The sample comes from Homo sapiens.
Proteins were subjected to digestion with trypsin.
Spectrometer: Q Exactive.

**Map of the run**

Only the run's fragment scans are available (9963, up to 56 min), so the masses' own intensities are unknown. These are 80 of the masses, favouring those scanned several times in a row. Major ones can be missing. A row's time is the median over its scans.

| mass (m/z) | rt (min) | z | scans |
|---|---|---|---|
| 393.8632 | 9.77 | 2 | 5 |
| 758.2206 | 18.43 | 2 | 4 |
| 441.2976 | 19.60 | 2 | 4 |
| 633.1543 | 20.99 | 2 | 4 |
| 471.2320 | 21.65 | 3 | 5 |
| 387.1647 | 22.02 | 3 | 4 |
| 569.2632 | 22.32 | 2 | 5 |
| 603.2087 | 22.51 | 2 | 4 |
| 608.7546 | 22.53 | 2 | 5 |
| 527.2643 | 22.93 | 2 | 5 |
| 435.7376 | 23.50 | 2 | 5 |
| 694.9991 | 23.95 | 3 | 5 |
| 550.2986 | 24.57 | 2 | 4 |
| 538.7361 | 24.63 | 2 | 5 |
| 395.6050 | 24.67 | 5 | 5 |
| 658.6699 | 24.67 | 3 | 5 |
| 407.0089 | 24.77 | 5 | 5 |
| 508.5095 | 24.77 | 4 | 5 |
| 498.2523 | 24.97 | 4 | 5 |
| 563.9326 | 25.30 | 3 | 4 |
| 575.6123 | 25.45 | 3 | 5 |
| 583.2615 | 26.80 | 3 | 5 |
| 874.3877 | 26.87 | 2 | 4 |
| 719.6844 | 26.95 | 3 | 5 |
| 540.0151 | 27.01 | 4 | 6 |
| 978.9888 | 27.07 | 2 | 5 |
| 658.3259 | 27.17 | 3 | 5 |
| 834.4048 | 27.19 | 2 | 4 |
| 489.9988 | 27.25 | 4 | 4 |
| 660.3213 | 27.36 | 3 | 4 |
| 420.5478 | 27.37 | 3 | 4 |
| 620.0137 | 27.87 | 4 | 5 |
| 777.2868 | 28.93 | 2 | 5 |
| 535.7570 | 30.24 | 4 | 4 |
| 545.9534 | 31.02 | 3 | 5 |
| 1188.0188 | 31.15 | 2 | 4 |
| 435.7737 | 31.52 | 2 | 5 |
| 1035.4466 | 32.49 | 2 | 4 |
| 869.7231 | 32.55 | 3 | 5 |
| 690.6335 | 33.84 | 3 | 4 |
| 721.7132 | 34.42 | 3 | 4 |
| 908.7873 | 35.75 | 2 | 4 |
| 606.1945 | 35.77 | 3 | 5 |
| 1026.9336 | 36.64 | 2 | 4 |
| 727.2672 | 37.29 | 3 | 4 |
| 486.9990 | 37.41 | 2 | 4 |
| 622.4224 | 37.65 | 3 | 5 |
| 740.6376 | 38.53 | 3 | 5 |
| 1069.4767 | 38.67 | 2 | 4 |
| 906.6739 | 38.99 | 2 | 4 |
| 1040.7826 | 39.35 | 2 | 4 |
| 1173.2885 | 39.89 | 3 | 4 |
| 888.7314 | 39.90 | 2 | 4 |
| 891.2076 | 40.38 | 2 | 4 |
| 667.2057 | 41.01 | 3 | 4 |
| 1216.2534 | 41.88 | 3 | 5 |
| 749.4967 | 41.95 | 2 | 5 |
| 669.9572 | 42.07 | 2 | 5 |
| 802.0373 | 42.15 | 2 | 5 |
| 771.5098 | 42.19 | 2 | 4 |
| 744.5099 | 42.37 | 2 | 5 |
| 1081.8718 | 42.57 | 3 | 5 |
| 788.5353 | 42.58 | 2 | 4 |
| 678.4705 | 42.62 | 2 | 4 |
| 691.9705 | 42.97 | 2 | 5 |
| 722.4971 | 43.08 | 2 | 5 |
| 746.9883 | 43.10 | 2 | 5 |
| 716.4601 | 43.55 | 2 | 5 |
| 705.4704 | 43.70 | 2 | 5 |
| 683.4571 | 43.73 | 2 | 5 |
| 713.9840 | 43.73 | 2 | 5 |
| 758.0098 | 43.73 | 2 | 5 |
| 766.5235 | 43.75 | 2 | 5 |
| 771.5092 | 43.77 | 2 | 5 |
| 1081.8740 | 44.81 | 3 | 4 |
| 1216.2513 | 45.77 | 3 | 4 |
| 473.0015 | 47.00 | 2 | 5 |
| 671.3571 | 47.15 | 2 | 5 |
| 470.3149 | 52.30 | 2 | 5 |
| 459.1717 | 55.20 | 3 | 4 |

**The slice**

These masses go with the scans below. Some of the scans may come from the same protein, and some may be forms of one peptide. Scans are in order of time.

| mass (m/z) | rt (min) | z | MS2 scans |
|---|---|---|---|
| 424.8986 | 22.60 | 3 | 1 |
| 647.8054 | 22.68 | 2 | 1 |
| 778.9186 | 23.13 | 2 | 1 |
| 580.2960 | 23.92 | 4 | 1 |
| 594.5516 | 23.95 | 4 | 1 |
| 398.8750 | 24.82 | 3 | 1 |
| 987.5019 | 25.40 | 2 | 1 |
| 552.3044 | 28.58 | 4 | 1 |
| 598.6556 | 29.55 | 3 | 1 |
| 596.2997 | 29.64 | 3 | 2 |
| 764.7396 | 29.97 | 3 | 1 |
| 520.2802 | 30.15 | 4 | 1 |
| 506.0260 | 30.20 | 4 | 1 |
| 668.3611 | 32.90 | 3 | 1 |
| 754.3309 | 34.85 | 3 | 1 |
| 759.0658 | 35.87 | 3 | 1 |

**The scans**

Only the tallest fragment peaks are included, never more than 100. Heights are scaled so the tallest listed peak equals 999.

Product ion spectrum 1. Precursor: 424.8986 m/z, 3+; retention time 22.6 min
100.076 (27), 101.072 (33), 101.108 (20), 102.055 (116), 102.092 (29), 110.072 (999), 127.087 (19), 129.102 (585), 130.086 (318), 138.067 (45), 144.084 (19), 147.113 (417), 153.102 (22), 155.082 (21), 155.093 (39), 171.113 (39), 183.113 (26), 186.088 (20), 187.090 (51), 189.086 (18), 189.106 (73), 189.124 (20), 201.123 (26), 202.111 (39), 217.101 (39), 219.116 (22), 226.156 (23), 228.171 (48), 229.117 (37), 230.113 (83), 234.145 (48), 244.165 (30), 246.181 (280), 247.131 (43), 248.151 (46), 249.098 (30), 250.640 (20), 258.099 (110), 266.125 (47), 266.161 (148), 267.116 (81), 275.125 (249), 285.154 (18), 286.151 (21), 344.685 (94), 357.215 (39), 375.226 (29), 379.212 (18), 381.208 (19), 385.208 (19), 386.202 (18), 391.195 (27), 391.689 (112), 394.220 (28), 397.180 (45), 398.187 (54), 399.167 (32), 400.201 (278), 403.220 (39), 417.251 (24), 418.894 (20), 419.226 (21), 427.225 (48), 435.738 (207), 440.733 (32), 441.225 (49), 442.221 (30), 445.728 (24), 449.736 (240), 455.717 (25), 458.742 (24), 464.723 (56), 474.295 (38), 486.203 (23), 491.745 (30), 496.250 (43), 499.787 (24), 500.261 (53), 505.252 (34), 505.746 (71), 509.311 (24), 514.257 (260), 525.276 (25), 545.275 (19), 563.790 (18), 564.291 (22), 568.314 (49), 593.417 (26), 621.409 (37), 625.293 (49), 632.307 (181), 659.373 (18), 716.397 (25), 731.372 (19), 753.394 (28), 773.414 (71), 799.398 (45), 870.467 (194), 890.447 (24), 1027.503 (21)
Possible peptides:
* HHKPGGGQVEVK (confident)
Source protein: Microtubule-associated protein tau (MAPT, P10636)
Fragment assignments:
mz,ion
110.072,immonium H
129.102,y1-H2O
147.113,y1
130.086,y1-NH3
246.181,y2
400.201,b8 2+
514.257,b10 2+
275.125,b2
449.736,b9 2+
435.738,y9 2+
870.467,y9
266.161,int. HK
102.055,immonium E
391.689,b8-NH3 2+
773.414,y8
505.746,b10-NH3 2+
568.314,y11 2+
441.225,b9-NH3 2+
228.171,y2-H2O
427.225,y9-NH3 2+
799.398,b8
138.067,b2 2+
397.180,int. PGGGQ
247.131,a2
496.250,int. PGGGQV
403.220,b3
357.215,y3-H2O
202.111,b3 2+
474.295,y4
229.117,int. VE
505.252,b10-H2O 2+
101.072,immonium Q
440.733,b9-H2O 2+
375.226,y3
391.195,b8-H2O 2+
201.123,int. VE-CO
716.397,y7
499.787,y10 2+
226.156,int. KP
564.291,b11 2+ M+1
419.226,precursor-NH3 3+
1027.503,b10
155.082,int. PG
186.088,int. GQ
101.108,immonium K
250.640,b4 2+
418.894,precursor-H2O 3+
127.087,int. PG-CO
385.208,b3-H2O
285.154,int. GQV
379.212,y11 3+
563.790,b11 2+
659.373,y6

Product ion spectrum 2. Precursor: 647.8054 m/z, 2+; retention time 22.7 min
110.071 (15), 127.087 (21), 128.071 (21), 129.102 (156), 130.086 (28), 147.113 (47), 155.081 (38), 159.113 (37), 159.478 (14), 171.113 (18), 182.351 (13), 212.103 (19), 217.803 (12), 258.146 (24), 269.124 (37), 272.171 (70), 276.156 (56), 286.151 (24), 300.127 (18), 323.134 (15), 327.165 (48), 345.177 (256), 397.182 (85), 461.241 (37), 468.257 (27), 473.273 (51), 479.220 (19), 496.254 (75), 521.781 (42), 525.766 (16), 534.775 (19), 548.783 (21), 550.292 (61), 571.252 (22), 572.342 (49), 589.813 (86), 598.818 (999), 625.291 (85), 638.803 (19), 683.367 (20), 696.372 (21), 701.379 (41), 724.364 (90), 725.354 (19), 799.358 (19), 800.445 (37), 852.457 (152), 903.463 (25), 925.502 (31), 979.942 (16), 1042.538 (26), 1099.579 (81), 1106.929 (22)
Possible peptides:
* PGGGQVEVKS(+79.97)EK (confident)
Source protein: Microtubule-associated protein tau (MAPT, P10636)
Fragment assignments:
mz,ion
598.818,precursor-H3PO4 2+
345.177,y3-H3PO4
129.102,y1-H2O
852.457,b9
724.364,b8
625.291,b7
397.182,b5
1099.579,y11-H3PO4
496.254,b6
550.292,y11-H3PO4 2+
276.156,y2
473.273,y4-H3PO4
572.342,y5-H3PO4
147.113,y1
521.781,y10-H3PO4 2+
701.379,y6-H3PO4
155.081,b2
800.445,y7-H3PO4
269.124,b4
461.241,b10-H3PO4 2+
130.086,y1-NH3
468.257,a6
258.146,y2-H2O
571.252,y4
696.372,a8
127.087,a2
799.358,y6
479.220,b6-NH3
638.803,precursor-H2O 2+
212.103,b3
300.127,int. GGGQ
525.766,b11-H3PO4 2+

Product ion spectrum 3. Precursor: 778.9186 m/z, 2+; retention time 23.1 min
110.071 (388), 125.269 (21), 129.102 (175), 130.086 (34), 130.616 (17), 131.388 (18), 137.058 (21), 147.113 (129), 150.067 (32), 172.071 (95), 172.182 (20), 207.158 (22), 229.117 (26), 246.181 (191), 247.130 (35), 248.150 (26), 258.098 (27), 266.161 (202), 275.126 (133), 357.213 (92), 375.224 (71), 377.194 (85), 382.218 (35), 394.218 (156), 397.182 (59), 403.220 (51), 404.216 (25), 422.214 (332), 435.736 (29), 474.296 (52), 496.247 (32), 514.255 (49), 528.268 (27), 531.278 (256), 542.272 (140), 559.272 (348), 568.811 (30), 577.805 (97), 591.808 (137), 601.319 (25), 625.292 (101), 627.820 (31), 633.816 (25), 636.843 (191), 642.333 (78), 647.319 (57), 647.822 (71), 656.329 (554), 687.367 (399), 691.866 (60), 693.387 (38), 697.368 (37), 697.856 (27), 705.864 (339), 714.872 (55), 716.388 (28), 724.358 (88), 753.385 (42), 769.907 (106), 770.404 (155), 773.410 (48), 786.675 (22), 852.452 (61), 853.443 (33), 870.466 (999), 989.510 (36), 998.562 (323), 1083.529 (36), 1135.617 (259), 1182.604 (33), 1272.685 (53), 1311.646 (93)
Compared with scan 1, the neutral mass is about 284.15 Da heavier. Shared peaks include that scan's y1, y2, y3, y4, y7, y8, y9 and y9 2+. Moved by the same mass, divided by the ion's charge: scan 1's b2 to 559.272 (b5 here), b3 to 687.367 (b6 here), b8 to 1083.529 (b11 here), b8 2+ to 542.272 (b11 2+ here), b9 2+ to 591.808 (b12 2+ here).
Possible peptides:
* GNIHHKPGGGQVEVK (confident)
Source protein: Microtubule-associated protein tau (MAPT, P10636)
Fragment assignments:
mz,ion
870.466,y9
656.329,b13 2+
687.367,b6
110.071,immonium H
559.272,b5
705.864,b14 2+
422.214,b4
998.562,y10
1135.617,y11
531.278,a5
266.161,int. HK
636.843,y12 2+
246.181,y2
129.102,y1-H2O
394.218,a4
770.404,precursor-NH3 2+
542.272,b11 2+
591.808,b12 2+
275.126,int. HH
147.113,y1
769.907,precursor-H2O 2+
172.071,b2
1311.646,b13
357.213,y3-H2O
647.822,b13-NH3 2+
375.224,y3
852.452,y9-H2O
397.182,int. PGGGQ
647.319,b13-H2O 2+
1272.685,y12
474.296,y4
403.220,int. HHK
773.410,y8
693.387,y13 2+
1083.529,b11
247.130,int. HH-CO
130.086,y1-NH3
853.443,y9-NH3
1182.604,b12
496.247,int. PGGGQV
435.736,y9 2+
716.388,y7
229.117,int. VE

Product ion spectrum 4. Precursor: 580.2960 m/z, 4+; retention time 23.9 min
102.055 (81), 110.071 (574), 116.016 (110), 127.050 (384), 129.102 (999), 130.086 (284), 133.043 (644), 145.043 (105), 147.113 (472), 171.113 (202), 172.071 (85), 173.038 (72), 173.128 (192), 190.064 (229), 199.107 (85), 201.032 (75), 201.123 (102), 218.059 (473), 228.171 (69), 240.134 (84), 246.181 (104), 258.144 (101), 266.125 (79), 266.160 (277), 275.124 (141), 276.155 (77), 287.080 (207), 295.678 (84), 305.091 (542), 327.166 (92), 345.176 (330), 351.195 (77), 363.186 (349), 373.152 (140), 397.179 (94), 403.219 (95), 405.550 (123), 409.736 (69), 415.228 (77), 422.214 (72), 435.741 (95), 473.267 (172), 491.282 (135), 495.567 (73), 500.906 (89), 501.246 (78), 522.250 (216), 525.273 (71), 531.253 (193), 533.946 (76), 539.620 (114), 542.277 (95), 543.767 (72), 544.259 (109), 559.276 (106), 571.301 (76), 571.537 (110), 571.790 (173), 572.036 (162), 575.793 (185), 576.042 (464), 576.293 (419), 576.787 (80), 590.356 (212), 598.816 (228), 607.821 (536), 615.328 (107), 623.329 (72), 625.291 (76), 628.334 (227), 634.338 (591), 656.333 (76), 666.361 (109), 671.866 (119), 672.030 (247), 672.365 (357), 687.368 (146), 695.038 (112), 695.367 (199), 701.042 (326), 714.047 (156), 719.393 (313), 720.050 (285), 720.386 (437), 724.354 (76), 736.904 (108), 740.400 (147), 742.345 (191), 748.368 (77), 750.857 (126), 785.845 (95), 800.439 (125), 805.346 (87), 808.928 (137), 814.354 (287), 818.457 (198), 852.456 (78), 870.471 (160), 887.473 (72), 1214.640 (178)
Possible peptides:
* C(+57.02)GSLGNIHHKPGGGQVEVKSEK (confident)
Source protein: Microtubule-associated protein tau (MAPT, P10636)
Fragment assignments:
mz,ion
129.102,y1-H2O
133.043,a1
634.338,y18 3+
110.071,immonium H
305.091,b3
607.821,y12 2+
218.059,b2
147.113,y1
576.042,precursor-NH3 4+
720.386,y21 3+ M+1
576.293,precursor-NH3 4+ M+1
672.365,y19 3+ M+1
363.186,y3
345.176,y3-H2O
701.042,y20 3+
719.393,y6
720.050,y21 3+
130.086,y1-NH3
266.160,int. HK
672.030,y19 3+
190.064,a2
598.816,y12-H2O 2+
590.356,y5
287.080,b3-H2O
171.113,int. LG
818.457,y7
173.128,int. SL-CO
742.345,b15-NH3 2+
575.793,precursor-H2O 4+
1214.640,y12
473.267,y4-H2O
740.400,y14 2+
275.124,int. HH
808.928,y15 2+
491.282,y4
750.857,b15 2+
405.550,y12 3+
671.866,y13 2+
539.620,y15 3+
544.259,b10-NH3 2+
615.328,y17 3+
201.123,int. SL
258.144,y2-H2O
403.219,int. HHK
397.179,int. PGGGQ
500.906,b15 3+
172.071,int. GN
295.678,y5 2+
102.055,immonium E
351.195,y6-H2O 2+
276.155,y2
422.214,int. GNIH
543.767,b10-H2O 2+
228.171,int. VK
409.736,y7 2+

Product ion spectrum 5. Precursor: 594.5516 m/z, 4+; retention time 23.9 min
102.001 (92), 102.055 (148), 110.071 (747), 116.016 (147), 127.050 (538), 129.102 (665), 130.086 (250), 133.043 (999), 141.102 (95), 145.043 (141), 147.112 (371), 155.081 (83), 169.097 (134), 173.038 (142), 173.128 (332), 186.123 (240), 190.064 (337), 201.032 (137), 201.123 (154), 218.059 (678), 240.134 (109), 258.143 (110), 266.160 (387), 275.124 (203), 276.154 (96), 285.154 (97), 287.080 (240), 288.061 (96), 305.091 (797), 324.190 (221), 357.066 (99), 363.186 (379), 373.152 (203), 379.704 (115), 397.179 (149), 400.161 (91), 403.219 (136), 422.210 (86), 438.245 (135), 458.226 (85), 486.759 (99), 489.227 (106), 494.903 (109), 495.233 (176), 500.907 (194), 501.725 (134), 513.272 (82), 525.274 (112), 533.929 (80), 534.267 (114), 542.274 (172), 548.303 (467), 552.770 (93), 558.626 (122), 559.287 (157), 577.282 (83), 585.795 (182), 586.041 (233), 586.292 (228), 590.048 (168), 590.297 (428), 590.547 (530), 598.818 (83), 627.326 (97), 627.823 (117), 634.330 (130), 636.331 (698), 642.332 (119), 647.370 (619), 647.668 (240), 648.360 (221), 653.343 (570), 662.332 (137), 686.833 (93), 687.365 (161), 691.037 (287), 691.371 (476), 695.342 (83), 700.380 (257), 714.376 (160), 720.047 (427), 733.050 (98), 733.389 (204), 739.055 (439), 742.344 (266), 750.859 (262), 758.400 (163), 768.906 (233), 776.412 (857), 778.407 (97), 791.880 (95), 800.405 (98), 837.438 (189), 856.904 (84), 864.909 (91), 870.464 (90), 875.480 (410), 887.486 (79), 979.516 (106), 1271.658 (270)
Relative to scan 4, the neutral mass is about 57.02 Da heavier. The peaks in common include that scan's b2, b3, b15 2+, b15 3+, y1, y2 and y3. Moved by the same mass, divided by the ion's charge: that scan's y4 to 548.303, y5 to 647.370, y5 2+ to 324.190, y6 to 776.412, y7 to 875.480.
Possible peptides:
* C(+57.02)GSLGNIHHKPGGGQVEVK(+57.02)SEK (probable)
Source protein: Microtubule-associated protein tau (MAPT, P10636)
Fragment assignments:
mz,ion
133.043,a1
776.412,y6
305.091,b3
110.071,immonium H
636.331,y12 2+
218.059,b2
129.102,y1-H2O
647.370,y5
653.343,y18 3+
590.547,precursor-NH3 4+ M+1
691.371,y13-H2O 2+
548.303,y4
739.055,y21 3+
590.297,precursor-NH3 4+
720.047,y20 3+
875.480,y7
266.160,int. HK
363.186,y3
147.112,y1
190.064,a2
173.128,int. SL-CO
691.037,y19 3+
1271.658,y12
742.344,b15-NH3 2+
750.859,b15 2+
700.380,y13 2+
130.086,y1-NH3
287.080,b3-H2O
768.906,y14 2+
324.190,y5 2+
275.124,int. HH
500.907,b15 3+
837.438,y15 2+
590.048,precursor-H2O 4+
758.400,y6-H2O
201.123,int. SL
397.179,int. PGGGQ
102.055,immonium E
403.219,int. HHK
438.245,y7 2+
634.330,y17 3+
558.626,y15 3+
627.823,y12-NH3 2+
379.704,y6-H2O 2+
534.267,b16 3+ M+1
258.143,y2-H2O
979.516,y18 2+
627.326,y12-H2O 2+
285.154,int. LGN
276.154,y2
791.880,b16-NH3 2+
552.770,b10 2+
686.833,b14 2+
400.161,b4-H2O
864.909,b17 2+
422.210,int. GNIH
458.226,b14 3+
155.081,int. PG
533.929,b16 3+

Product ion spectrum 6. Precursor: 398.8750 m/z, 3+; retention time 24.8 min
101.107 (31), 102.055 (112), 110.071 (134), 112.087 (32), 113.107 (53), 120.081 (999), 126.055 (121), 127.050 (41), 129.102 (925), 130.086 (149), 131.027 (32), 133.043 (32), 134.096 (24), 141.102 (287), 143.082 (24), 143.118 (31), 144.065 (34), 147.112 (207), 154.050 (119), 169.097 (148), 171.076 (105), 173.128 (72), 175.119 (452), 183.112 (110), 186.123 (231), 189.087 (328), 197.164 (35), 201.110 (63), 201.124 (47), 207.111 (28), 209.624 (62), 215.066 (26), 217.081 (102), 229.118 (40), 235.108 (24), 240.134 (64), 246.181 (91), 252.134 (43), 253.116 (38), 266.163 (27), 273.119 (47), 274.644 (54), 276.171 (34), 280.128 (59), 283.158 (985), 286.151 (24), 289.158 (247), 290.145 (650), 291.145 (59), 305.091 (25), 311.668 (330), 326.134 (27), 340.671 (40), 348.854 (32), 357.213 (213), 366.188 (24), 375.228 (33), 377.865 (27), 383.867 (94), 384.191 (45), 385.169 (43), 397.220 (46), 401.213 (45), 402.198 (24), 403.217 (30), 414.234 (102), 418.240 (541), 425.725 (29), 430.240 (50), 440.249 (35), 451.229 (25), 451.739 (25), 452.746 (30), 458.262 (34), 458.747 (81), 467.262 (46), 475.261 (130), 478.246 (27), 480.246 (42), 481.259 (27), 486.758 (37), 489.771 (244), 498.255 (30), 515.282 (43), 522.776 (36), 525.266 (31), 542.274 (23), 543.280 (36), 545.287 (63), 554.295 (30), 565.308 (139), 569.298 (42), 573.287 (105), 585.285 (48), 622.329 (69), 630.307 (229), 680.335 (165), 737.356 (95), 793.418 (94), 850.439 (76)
Possible peptides:
* SEK(+57.02)LDFKDR (likely)
Source protein: Microtubule-associated protein tau (MAPT, P10636), if the peptide is right
Fragment assignments:
mz,ion
120.081,immonium F
283.158,y4 2+
290.145,y2
418.240,y3
175.119,y1
189.087,a2
489.771,y7 2+
630.307,b5
680.335,y5
565.308,y4
102.055,immonium E
217.081,b2
414.234,int. K(+57.02)LD
793.418,y6
545.287,y8-H2O 2+
201.110,y3-NH3 2+
209.624,y3 2+
274.644,y4-NH3 2+
201.124,int. LD-CO
273.119,y2-NH3
384.191,b3-H2O
401.213,y3-NH3
515.282,b4
385.169,b3-NH3
229.118,int. LD
340.671,y5 2+
543.280,int. EK(+57.02)LD
276.171,int. FK
112.087,immonium R-NH3
101.107,immonium K
498.255,b4-NH3
554.295,y8 2+
481.259,y7-NH3 2+
402.198,b3

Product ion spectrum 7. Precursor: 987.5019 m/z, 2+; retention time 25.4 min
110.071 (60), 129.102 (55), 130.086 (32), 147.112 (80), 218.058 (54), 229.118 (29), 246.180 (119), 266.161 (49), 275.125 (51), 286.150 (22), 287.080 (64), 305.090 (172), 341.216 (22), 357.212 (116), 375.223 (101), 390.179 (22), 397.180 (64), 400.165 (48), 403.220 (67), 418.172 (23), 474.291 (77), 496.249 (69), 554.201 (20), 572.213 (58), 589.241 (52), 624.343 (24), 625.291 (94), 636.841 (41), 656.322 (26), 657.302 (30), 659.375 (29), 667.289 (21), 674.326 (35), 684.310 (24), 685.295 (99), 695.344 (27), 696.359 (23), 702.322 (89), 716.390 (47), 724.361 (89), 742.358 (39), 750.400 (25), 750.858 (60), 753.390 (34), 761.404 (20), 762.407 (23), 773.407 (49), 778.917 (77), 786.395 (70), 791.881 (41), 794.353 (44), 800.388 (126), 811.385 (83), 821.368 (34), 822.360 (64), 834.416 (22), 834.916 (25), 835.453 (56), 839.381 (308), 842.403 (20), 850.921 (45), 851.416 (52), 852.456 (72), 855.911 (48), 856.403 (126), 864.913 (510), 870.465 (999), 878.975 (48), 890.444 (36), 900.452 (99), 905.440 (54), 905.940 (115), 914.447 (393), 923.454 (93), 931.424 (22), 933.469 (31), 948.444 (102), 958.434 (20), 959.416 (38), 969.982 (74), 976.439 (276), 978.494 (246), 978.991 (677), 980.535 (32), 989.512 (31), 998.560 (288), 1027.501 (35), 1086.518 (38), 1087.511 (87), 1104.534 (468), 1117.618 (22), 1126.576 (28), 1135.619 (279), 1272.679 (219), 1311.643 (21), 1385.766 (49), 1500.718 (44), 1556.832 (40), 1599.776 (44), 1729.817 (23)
Against scan 4, this peptide measures about 344.17 Da lighter. Recurring here: scan 4's b2, b3, b15 2+ and y1. Moved by the same mass, divided by the ion's charge: scan 4's y6 to 375.223 (y3 here), y7 to 474.291 (y4 here), y12 to 870.465 (y9 here), y15 2+ to 636.841 (y12 2+ here).
Possible peptides:
* C(+57.02)GSLGNIHHKPGGGQVEVK (confident)
Source protein: Microtubule-associated protein tau (MAPT, P10636)
Fragment assignments:
mz,ion
870.465,y9
978.991,precursor-NH3 2+
864.913,b17 2+
1104.534,b10
914.447,b18 2+
839.381,b8
998.560,y10
1135.619,y11
976.439,b9
978.494,precursor-H2O 2+
1272.679,y12
305.090,b3
800.388,b16 2+
856.403,b17-NH3 2+
246.180,y2
357.212,y3-H2O
905.940,b18-NH3 2+
948.444,a9
375.223,y3
685.295,b7-NH3
702.322,b7
1087.511,b10-NH3
811.385,a8
147.112,y1
778.917,y15 2+
474.291,y4
852.456,y9-H2O
496.249,int. PGGGQV
403.220,int. HHK
822.360,b8-NH3
287.080,b3-H2O
397.180,int. PGGGQ
110.071,immonium H
750.858,b15 2+
572.213,b6-NH3
835.453,y16 2+
129.102,y1-H2O
905.440,b18-H2O 2+
218.058,b2
589.241,b6
275.125,int. HH
773.407,y8
1385.766,y13
266.161,int. HK
855.911,b17-H2O 2+
878.975,y17 2+
400.165,b4-H2O
716.390,y7
1500.718,b15
1599.776,b16
636.841,y12 2+
791.881,b16-NH3 2+
1556.832,y15
1086.518,b10-H2O
959.416,b9-NH3
674.326,a7
821.368,b8-H2O
130.086,y1-NH3
659.375,y6
229.118,int. VE
750.400,y14 2+
684.310,b7-H2O
418.172,b4
390.179,a4
1117.618,y11-H2O
958.434,b9-H2O

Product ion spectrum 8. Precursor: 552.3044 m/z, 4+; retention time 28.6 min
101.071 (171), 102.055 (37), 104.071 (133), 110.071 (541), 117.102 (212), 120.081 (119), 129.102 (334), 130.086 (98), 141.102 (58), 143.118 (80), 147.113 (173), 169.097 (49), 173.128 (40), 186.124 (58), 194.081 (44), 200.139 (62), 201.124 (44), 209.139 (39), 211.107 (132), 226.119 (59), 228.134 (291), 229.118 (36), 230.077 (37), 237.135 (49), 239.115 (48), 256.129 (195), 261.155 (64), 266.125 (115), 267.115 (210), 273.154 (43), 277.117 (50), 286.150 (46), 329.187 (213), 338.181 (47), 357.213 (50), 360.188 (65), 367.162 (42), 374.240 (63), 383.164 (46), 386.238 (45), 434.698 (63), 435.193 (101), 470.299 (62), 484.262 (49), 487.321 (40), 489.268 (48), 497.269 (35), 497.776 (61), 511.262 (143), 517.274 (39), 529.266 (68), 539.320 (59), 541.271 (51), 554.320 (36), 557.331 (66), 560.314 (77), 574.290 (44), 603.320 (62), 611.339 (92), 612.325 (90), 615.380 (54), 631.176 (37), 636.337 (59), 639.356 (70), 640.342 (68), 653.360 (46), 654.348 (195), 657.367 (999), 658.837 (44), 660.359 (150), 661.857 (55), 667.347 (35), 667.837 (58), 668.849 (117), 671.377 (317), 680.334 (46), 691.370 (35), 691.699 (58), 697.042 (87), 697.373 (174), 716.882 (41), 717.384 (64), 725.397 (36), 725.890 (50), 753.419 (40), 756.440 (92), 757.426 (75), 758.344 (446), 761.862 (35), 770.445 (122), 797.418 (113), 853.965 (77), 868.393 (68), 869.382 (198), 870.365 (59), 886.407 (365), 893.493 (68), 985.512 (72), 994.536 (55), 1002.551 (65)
Possible peptides:
* VQSK(+57.02)IGSLDNITHVPGGGNKK (likely)
Source protein: Microtubule-associated protein tau (MAPT, P10636), if the peptide is right
Fragment assignments:
mz,ion
657.367,y7
110.071,immonium H
129.102,y1-H2O
228.134,b2
329.187,y7 2+
147.113,y1
101.071,immonium Q
660.359,y19 3+
511.262,int. PGGGNK
211.107,b2-NH3
668.849,y13 2+
797.418,y16 2+
130.086,y1-NH3
611.339,y12 2+
756.440,y8
560.314,y6
853.965,y17 2+
757.426,b7
985.512,b9
640.342,y7-NH3
893.493,y9
717.384,b13-NH3 2+
200.139,a2
497.776,y10 2+
994.536,y10
725.890,b13 2+
484.262,b13 3+
489.268,y10-NH3 2+
338.181,int. THV
383.164,int. PGGGN
653.360,b6-NH3
386.238,int. SK(+57.02)I
716.882,b13-H2O 2+
517.274,b14 3+
554.320,y11 2+
725.397,y14 2+

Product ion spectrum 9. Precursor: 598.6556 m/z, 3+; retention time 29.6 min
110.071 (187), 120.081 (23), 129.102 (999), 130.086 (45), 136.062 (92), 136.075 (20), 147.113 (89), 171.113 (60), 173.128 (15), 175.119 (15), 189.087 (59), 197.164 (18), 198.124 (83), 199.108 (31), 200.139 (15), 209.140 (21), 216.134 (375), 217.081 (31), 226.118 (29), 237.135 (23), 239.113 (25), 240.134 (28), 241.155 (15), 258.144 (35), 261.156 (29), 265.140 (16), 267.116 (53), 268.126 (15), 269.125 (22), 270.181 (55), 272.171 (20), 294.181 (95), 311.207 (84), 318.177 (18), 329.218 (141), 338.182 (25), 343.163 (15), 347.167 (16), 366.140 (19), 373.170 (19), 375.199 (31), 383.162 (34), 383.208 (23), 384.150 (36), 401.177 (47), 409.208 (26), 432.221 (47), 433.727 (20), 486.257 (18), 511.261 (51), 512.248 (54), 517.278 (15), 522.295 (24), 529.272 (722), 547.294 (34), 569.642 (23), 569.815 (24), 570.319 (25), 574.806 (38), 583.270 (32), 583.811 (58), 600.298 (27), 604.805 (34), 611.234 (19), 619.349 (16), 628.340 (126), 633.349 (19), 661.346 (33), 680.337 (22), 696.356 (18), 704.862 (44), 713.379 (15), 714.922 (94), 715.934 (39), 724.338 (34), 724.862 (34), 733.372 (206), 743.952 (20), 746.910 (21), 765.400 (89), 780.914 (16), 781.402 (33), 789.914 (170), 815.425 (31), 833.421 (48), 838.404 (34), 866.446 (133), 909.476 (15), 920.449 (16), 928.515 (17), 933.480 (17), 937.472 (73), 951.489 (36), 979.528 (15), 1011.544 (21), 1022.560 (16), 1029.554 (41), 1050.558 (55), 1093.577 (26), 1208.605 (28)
Possible peptides:
* SKIGSLDNITHVPGGGNK (confident)
Source protein: Microtubule-associated protein tau (MAPT, P10636)
Fragment assignments:
mz,ion
129.102,y1-H2O
529.272,y6
216.134,b2
733.372,y15 2+
110.071,immonium H
789.914,y16 2+
329.218,b3
866.446,y9
628.340,y7
147.113,y1
765.400,y8
311.207,b3-H2O
198.124,b2-H2O
171.113,int. IG
583.811,b11 2+
512.248,y6-NH3
432.221,y5
130.086,y1-NH3
704.862,y14 2+
1029.554,b10
574.806,b11-H2O 2+
258.144,int. IGS
547.294,y11 2+
724.862,y15-NH3 2+
604.805,y12 2+
661.346,y13 2+
781.402,y16-NH3 2+
815.425,b8
375.199,y4
199.108,b2-NH3
261.156,y2
1208.605,y12
240.134,int. IGS-H2O
1093.577,y11
338.182,int. THV
239.113,int. TH
237.135,int. HV
569.642,y17 3+
269.125,int. PGGG
1011.544,b10-H2O
209.140,int. HV-CO
433.727,y9 2+
373.170,int. GSLD
633.349,b12 2+
318.177,y3
928.515,b9
780.914,y16-H2O 2+
265.140,y6 2+
979.528,y10
343.163,int. LDN

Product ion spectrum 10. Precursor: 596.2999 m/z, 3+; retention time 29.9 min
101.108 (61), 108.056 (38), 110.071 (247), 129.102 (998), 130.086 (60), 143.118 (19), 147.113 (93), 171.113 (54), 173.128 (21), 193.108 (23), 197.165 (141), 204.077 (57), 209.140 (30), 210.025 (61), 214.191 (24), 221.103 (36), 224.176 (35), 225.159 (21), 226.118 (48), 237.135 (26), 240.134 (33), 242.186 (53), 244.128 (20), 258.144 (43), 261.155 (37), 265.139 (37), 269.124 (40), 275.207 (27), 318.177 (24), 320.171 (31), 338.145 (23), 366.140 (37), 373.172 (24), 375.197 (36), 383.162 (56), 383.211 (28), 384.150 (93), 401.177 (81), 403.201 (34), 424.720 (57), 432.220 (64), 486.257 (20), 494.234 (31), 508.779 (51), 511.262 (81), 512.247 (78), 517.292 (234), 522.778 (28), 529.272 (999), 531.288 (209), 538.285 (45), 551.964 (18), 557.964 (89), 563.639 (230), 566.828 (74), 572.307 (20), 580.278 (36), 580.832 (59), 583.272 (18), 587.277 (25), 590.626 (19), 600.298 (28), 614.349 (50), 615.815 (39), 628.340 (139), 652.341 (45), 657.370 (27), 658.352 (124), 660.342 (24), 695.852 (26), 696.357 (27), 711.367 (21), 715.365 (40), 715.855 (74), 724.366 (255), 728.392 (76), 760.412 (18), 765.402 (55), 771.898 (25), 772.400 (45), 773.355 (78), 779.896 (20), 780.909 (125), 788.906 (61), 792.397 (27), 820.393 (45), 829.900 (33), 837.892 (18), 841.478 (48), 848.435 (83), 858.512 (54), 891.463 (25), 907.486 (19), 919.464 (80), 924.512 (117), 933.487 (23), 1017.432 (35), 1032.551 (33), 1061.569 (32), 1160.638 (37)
Against scan 9, this peptide measures about 7.07 Da lighter. Recurring here: that scan's y2, y3, y4, y5, y6, y6 2+, y7 and y8. Shifted by that mass, divided by the ion's charge: scan 9's b11 2+ to 580.278 (b10 2+ here).
Possible peptides:
* KIGSLDNIT(+79.97)HVPGGGNK (confident)
Source protein: Microtubule-associated protein tau (MAPT, P10636)
Fragment assignments:
mz,ion
529.272,y6
129.102,y1-H2O
724.366,y15-H3PO4 2+
110.071,immonium H
563.639,precursor-H3PO4 3+
531.288,b10-H3PO4 2+
628.340,y7
780.909,y16-H3PO4 2+
924.512,b9-H3PO4
147.113,y1
848.435,y9-H3PO4
773.355,y15 2+
512.247,y6-NH3
728.392,b7
432.220,y5
101.108,a1
130.086,y1-NH3
424.720,y9-H3PO4 2+
765.402,y8
171.113,int. IG
242.186,b2
614.349,b6
841.478,b8
652.341,y13-H3PO4 2+
772.400,b16-H3PO4 2+ M+1
538.285,y11-H3PO4 2+
258.144,int. IGS
269.124,int. PGGG
1160.638,b11-H3PO4
265.139,y6 2+
261.155,y2
375.197,y4
580.278,b10 2+
224.176,b2-H2O
829.900,y16 2+
240.134,int. IGS-H2O
1061.569,b10-H3PO4
209.140,int. HV-CO
696.357,y14-H3PO4 2+ M+1
695.852,y14-H3PO4 2+
237.135,int. HV
587.277,y11 2+
771.898,b16-H3PO4 2+
318.177,y3
373.172,int. GSLD
214.191,a2
225.159,b2-NH3
711.367,b7-NH3
244.128,y2-NH3
143.118,int. IG-CO
590.626,precursor-NH3 3+

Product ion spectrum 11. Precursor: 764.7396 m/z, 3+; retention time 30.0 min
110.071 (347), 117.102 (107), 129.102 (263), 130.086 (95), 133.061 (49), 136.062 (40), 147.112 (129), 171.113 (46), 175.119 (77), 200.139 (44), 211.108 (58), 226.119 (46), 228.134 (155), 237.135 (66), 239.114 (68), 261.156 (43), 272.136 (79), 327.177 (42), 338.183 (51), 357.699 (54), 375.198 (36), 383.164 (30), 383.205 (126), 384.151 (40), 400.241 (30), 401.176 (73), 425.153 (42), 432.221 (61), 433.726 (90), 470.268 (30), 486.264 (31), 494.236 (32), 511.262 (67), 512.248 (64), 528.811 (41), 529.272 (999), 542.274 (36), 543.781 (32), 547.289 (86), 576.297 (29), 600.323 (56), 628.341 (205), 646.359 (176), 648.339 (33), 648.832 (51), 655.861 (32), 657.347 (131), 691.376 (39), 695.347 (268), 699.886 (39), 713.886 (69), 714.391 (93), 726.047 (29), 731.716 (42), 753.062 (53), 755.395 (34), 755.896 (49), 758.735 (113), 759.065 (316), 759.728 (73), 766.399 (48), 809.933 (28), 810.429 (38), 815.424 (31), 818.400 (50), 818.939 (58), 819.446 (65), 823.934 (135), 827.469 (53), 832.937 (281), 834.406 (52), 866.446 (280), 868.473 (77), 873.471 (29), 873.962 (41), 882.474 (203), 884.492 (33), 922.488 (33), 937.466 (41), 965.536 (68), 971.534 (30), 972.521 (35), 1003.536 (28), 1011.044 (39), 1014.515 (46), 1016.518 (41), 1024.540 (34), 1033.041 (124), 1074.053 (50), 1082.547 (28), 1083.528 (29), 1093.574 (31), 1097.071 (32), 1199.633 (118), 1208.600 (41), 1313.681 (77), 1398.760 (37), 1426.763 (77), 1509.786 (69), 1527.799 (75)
Compared with scan 9, this peptide measures about 498.25 Da heavier. Shared peaks include scan 9's y5, y6, y7, y9, y9 2+, y11, y11 2+ and y12. Shifted by that mass: that scan's b2 to 714.391 (b6 here), b3 to 827.469 (b7 here), b8 to 1313.681 (b12 here), b9 to 1426.763 (b13 here), b10 to 1527.799 (b14 here).
Possible peptides:
* DRVQSKIGSLDNITHVPGGGNK (confident)
Source protein: Microtubule-associated protein tau (MAPT, P10636)
Fragment assignments:
mz,ion
529.272,y6
110.071,immonium H
759.065,precursor-NH3 3+
832.937,b15 2+
866.446,y9
129.102,y1-H2O
628.341,y7
882.474,b16 2+
228.134,int. VQ
823.934,b15-H2O 2+
657.347,b12 2+
147.112,y1
383.205,y8 2+
1199.633,b11
758.735,precursor-H2O 3+
130.086,y1-NH3
714.391,b6
433.726,y9 2+
547.289,y11 2+
272.136,b2
1313.681,b12
1426.763,b13
1527.799,b14
713.886,b13 2+
1509.786,b14-H2O
239.114,int. TH
237.135,int. HV
512.248,y6-NH3
432.221,y5
600.323,b11 2+
357.699,b6 2+
827.469,b7
338.183,int. THV
648.832,b12-NH3 2+
755.896,b14-NH3 2+
171.113,int. IG
200.139,int. VQ-CO
261.156,y2
1016.518,b20 2+
1208.600,y12
873.962,b16-NH3 2+
1011.044,y20 2+
1398.760,a13
375.198,y4
755.395,b14-H2O 2+
648.339,b12-H2O 2+
884.492,b8
922.488,b17-NH3 2+
486.264,b9 2+
1093.574,y11
383.164,int. PGGGN
971.534,b9
873.471,b16-H2O 2+

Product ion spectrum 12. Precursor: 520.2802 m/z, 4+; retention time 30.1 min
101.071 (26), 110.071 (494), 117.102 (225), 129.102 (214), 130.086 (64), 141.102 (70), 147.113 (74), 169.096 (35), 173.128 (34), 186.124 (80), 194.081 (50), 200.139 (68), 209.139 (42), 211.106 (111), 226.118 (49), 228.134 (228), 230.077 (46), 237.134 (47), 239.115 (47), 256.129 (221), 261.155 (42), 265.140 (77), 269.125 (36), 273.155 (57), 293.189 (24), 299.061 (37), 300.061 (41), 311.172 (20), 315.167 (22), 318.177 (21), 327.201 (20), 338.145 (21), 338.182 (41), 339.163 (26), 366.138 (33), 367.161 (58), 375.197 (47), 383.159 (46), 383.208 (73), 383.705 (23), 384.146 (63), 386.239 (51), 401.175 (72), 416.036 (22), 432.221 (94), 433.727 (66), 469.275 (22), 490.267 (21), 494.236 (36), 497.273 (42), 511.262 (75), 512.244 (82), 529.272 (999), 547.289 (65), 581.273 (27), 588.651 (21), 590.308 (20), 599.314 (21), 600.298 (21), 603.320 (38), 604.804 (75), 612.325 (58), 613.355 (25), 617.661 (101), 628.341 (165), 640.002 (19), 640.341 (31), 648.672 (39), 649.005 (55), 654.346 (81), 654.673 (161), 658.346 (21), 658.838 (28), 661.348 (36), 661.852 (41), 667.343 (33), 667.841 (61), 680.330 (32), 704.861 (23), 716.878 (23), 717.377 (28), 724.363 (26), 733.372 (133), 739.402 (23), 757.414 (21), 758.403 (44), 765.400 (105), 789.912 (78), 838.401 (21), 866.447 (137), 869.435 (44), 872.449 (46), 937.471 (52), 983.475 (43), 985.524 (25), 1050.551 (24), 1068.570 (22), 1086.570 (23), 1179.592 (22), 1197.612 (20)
Relative to scan 11, this peptide measures about 214.11 Da lighter. The peaks in common include that scan's y2, y4, y5, y6, y7, y9, y9 2+ and y11 2+. Shifted by that mass: scan 11's b9 to 757.414 (b7 here), b11 to 985.524 (b9 here).
Possible peptides:
* VQSK(+57.02)IGSLDNITHVPGGGNK (probable)
Source protein: Microtubule-associated protein tau (MAPT, P10636)
Fragment assignments:
mz,ion
529.272,y6
110.071,immonium H
228.134,b2
129.102,y1-H2O
628.341,y7
866.447,y9
733.372,y15 2+
211.106,b2-NH3
765.400,y8
617.661,y18 3+
432.221,y5
512.244,y6-NH3
789.912,y16 2+
265.140,y6 2+
604.804,y12 2+
147.113,y1
200.139,a2
433.727,y9 2+
547.289,y11 2+
130.086,y1-NH3
273.155,int. SK(+57.02)
386.239,int. SK(+57.02)I
375.197,y4
239.115,int. TH
237.134,int. HV
872.449,b17-NH3 2+
230.077,int. DN
261.155,y2
209.139,int. HV-CO
338.182,int. THV
661.852,y13 2+ M+1
661.348,y13 2+
269.125,int. PGGG
717.377,b13-NH3 2+
101.071,immonium Q
724.363,y15-H2O 2+
985.524,b9
704.861,y14 2+
716.878,b13-H2O 2+
739.402,b7-H2O
315.167,b3
318.177,y3
490.267,y10 2+
588.651,y17 3+
757.414,b7
311.172,int. VPGG

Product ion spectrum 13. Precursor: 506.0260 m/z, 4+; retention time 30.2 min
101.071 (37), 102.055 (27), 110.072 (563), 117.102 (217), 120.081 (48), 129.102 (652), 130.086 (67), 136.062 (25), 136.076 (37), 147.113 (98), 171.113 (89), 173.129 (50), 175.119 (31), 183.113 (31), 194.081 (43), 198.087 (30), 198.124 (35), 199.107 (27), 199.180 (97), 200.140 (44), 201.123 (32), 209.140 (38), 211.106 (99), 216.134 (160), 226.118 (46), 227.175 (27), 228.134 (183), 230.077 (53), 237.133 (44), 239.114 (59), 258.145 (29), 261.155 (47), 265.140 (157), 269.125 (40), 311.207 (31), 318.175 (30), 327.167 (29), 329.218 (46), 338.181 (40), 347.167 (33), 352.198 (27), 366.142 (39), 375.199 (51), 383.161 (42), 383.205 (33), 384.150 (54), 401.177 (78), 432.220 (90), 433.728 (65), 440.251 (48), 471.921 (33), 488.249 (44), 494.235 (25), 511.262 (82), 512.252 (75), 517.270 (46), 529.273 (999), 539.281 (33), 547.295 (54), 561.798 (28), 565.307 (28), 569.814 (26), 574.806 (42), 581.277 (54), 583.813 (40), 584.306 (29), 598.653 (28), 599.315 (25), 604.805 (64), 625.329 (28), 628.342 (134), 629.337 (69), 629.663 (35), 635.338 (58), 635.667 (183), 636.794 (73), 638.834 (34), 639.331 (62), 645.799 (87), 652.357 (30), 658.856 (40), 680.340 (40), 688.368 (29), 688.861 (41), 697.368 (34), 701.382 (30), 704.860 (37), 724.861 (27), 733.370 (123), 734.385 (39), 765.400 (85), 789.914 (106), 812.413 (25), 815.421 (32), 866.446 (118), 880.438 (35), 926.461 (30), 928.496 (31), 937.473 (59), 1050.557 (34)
Against scan 12, the neutral mass is about 57.02 Da lighter. Recurring here: scan 12's y8, y9, y9 2+, y11 2+, y12 2+, y14 2+, y15 2+ and y16 2+. Shifted by that mass, divided by the ion's charge: scan 12's y18 3+ to 598.653.
Possible peptides:
* VQSKIGSLDNITHVPGGGNK (confident)
Source protein: Microtubule-associated protein tau (MAPT, P10636)
Fragment assignments:
mz,ion
529.273,y6
129.102,y1-H2O
110.072,immonium H
228.134,b2
216.134,int. SK
265.140,y6 2+
628.342,y7
733.370,y15 2+
866.446,y9
789.914,y16 2+
211.106,b2-NH3
147.113,y1
432.220,y5
171.113,int. IG
765.400,y8
512.252,y6-NH3
130.086,y1-NH3
433.728,y9 2+
604.805,y12 2+
239.114,int. TH
547.295,y11 2+
230.077,int. DN
375.199,y4
173.129,int. SL-CO
261.155,y2
329.218,int. SKI
237.133,int. HV
200.140,a2
688.861,b13-NH3 2+
338.181,int. THV
269.125,int. PGGG
209.140,int. HV-CO
704.860,y14 2+
101.071,immonium Q
198.124,int. SK-H2O
697.368,b13 2+
383.205,y8 2+
815.421,b16-NH3 2+
201.123,int. SL
183.113,int. SL-H2O
311.207,int. SKI-H2O
318.175,y3
688.368,b13-H2O 2+
258.145,int. IGS
598.653,y18 3+
352.198,int. ITH
724.861,y15-NH3 2+
569.814,b11-NH3 2+

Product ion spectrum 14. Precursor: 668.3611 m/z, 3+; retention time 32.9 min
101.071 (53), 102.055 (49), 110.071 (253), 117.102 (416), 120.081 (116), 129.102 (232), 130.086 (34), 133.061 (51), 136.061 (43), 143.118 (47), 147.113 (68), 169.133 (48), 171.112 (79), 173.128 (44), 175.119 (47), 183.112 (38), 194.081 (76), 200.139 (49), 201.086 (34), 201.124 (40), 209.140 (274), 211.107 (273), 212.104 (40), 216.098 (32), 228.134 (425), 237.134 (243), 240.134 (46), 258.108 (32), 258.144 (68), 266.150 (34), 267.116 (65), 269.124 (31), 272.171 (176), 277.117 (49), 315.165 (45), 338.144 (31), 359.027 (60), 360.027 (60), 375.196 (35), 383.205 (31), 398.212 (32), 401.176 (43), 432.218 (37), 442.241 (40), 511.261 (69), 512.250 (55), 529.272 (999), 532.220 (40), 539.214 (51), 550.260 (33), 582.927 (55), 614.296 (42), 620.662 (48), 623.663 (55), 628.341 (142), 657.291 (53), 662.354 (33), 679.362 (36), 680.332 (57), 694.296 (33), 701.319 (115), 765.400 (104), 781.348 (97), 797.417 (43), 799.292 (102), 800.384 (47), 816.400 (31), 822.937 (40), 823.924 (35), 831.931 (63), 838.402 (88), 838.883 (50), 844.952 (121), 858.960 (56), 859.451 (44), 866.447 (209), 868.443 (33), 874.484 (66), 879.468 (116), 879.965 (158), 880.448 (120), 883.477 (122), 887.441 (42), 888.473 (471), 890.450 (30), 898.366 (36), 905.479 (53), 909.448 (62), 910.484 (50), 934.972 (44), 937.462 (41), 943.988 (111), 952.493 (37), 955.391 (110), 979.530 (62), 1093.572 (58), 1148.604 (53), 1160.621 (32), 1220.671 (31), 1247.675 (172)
Possible peptides:
* VQSKIGS(-18.01)LDNITHVPGGGNK (possible)
* VQSKIGSLD(-18.01)NITHVPGGGNK (possible)
Source protein: Microtubule-associated protein tau (MAPT, P10636)
Fragment assignments (best match):
mz,ion
529.272,y6
888.473,y18 2+
228.134,b2
209.140,int. HV-CO
211.107,b2-NH3
110.071,immonium H
237.134,int. HV
129.102,y1-H2O
866.447,y9
879.965,y18-NH3 2+
628.341,y7
844.952,y17 2+
879.468,y18-H2O 2+
943.988,y19-NH3 2+
765.400,y8
171.112,int. IG
147.113,y1
979.530,y10
1093.572,y11
512.250,y6-NH3
101.071,immonium Q
200.139,a2
143.118,int. IG-CO
240.134,int. IGS(-18.01)
315.165,b3
212.104,int. PGG
183.112,int. S(-18.01)L
952.493,y19 2+
432.218,y5
679.362,b13-H2O 2+
375.196,y4
130.086,y1-NH3
662.354,precursor-H2O 3+
216.098,int. QS
269.124,int. PGGG
1220.671,b12-H2O
383.205,y8 2+

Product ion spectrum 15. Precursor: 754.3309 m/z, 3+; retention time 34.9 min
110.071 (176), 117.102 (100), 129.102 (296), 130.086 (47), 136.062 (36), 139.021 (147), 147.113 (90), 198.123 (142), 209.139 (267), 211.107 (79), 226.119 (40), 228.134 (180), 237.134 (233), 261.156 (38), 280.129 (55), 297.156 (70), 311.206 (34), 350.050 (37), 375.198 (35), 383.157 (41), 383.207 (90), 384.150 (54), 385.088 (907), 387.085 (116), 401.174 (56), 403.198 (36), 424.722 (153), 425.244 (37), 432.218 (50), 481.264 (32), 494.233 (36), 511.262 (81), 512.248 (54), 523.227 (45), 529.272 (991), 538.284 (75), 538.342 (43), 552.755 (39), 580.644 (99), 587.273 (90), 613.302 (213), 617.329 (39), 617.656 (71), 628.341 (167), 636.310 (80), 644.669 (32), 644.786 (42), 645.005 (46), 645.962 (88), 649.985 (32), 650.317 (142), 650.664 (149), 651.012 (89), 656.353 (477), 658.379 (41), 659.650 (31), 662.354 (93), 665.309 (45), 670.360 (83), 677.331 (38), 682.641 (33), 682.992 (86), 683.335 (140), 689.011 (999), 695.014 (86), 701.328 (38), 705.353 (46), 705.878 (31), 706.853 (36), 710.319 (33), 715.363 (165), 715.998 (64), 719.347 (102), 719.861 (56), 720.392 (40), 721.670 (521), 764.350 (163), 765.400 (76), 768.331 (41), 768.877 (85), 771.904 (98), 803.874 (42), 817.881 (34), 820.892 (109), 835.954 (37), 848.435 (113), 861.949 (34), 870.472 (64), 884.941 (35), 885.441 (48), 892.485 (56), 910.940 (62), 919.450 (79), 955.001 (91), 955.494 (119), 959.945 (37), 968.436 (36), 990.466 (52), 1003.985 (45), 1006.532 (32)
Relative to scan 12, the neutral mass is about 182.88 Da heavier. Shared peaks include scan 12's b2, y1, y2, y4, y5, y6, y7 and y8.
Possible peptides:
* VQS(+79.97)KIGS(+79.97)LDNIT(+79.97)HVPGGGNK (confident)
Source protein: Microtubule-associated protein tau (MAPT, P10636)
Fragment assignments:
mz,ion
529.272,y6
721.670,precursor-H3PO4 3+
129.102,y1-H2O
228.134,b2
110.071,immonium H
628.341,y7
764.350,y15-H3PO4 2+
424.722,y9-H3PO4 2+
848.435,y9-H3PO4
820.892,y16-H3PO4 2+
587.273,y11 2+
383.207,y8 2+
147.113,y1
636.310,b5
211.107,b2-NH3
765.400,y8
538.284,y11-H3PO4 2+
297.156,b3-H3PO4
512.248,y6-NH3
990.466,b9-H3PO4
432.218,y5
885.441,y17-H3PO4 2+ M+1
130.086,y1-NH3
523.227,b4
644.786,y12 2+
768.331,b13-H3PO4 2+
552.755,b10-H3PO4 2+
261.156,y2
701.328,y13 2+
968.436,y18-H3PO4 2+
884.941,y17-H3PO4 2+
375.198,y4
481.264,y10-H3PO4 2+

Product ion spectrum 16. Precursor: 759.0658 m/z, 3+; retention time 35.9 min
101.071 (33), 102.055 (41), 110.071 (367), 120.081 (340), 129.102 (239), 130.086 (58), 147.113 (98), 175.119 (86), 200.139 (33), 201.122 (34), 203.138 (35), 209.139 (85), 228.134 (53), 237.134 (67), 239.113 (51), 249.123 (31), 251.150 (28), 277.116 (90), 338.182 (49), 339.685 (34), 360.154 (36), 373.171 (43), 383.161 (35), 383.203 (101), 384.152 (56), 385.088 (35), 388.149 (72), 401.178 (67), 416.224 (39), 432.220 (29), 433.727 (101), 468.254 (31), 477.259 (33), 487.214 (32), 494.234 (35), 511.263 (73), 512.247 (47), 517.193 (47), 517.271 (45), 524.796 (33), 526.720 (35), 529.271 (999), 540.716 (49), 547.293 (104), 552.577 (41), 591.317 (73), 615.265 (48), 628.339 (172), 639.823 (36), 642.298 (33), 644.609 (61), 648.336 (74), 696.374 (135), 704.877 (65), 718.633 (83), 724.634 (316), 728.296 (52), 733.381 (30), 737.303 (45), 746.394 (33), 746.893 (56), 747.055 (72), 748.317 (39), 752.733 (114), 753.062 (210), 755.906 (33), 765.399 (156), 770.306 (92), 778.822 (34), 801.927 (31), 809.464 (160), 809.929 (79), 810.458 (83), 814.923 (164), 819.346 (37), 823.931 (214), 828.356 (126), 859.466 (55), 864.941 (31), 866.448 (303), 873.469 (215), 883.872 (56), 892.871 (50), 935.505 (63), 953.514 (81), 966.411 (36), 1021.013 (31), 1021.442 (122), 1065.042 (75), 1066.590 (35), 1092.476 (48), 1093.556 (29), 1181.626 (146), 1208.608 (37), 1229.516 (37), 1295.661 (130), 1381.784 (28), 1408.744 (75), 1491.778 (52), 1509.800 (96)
Possible peptides:
* DRVQ(-17.03)SKIGSLDNITHVPGGGNK (unlikely)
* DRVQSKIGSLDN(-17.03)ITHVPGGGNK (unlikely)
Source protein: Microtubule-associated protein tau (MAPT, P10636), if the peptide is right
Fragment assignments (best match):
mz,ion
529.271,y6
110.071,immonium H
866.448,y9
129.102,y1-H2O
753.062,precursor-H2O 3+
628.339,y7
765.399,y8
696.374,b13-H2O 2+
547.293,y11 2+
383.203,y8 2+
433.727,y9 2+
147.113,y1
810.458,b7
1065.042,b21 2+
1408.744,y14
130.086,y1-NH3
746.893,b14-H2O 2+
338.182,int. THV
512.247,y6-NH3
373.171,int. GSLD
1208.608,y12
639.823,b12-H2O 2+
755.906,b14 2+
864.941,b16-H2O 2+
733.381,y15 2+
432.220,y5
1093.556,y11

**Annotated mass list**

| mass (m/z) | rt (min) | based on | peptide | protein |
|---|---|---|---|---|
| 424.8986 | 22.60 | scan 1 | HHKPGGGQVEVK | MAPT |
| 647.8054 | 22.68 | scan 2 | PGGGQVEVKS(+79.97)EK | MAPT |
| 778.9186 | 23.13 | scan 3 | GNIHHKPGGGQVEVK | MAPT |
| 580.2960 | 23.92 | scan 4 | C(+57.02)GSLGNIHHKPGGGQVEVKSEK | MAPT |
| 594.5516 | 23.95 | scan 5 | C(+57.02)GSLGNIHHKPGGGQVEVK(+57.02)SEK | MAPT |
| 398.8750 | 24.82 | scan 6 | SEK(+57.02)LDFKDR (uncertain) | MAPT, if the peptide is right |
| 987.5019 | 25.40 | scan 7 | C(+57.02)GSLGNIHHKPGGGQVEVK | MAPT |
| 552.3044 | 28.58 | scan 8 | VQSK(+57.02)IGSLDNITHVPGGGNKK (uncertain) | MAPT, if the peptide is right |
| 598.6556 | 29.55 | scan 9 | SKIGSLDNITHVPGGGNK | MAPT |
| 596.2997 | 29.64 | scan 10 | KIGSLDNIT(+79.97)HVPGGGNK | MAPT |
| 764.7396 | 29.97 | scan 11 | DRVQSKIGSLDNITHVPGGGNK | MAPT |
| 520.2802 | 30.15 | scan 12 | VQSK(+57.02)IGSLDNITHVPGGGNK | MAPT |
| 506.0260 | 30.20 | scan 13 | VQSKIGSLDNITHVPGGGNK | MAPT |
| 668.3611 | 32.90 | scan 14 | VQSKIGS(-18.01)LDNITHVPGGGNK (site uncertain) | MAPT |
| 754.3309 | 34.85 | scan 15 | VQS(+79.97)KIGS(+79.97)LDNIT(+79.97)HVPGGGNK | MAPT |
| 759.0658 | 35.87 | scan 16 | DRVQ(-17.03)SKIGSLDNITHVPGGGNK (only a guess) | MAPT, if the peptide is right |

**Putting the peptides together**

- Scans 1, 2, 3, 4, 5, 7, 9, 10, 11, 12, 13, 14 and 15: 9 peptides of Microtubule-associated protein tau (MAPT, P10636). These scans cover residues 639-660 and 665-686 of its 758 residues. Scans 6, 8 and 16 may belong here too.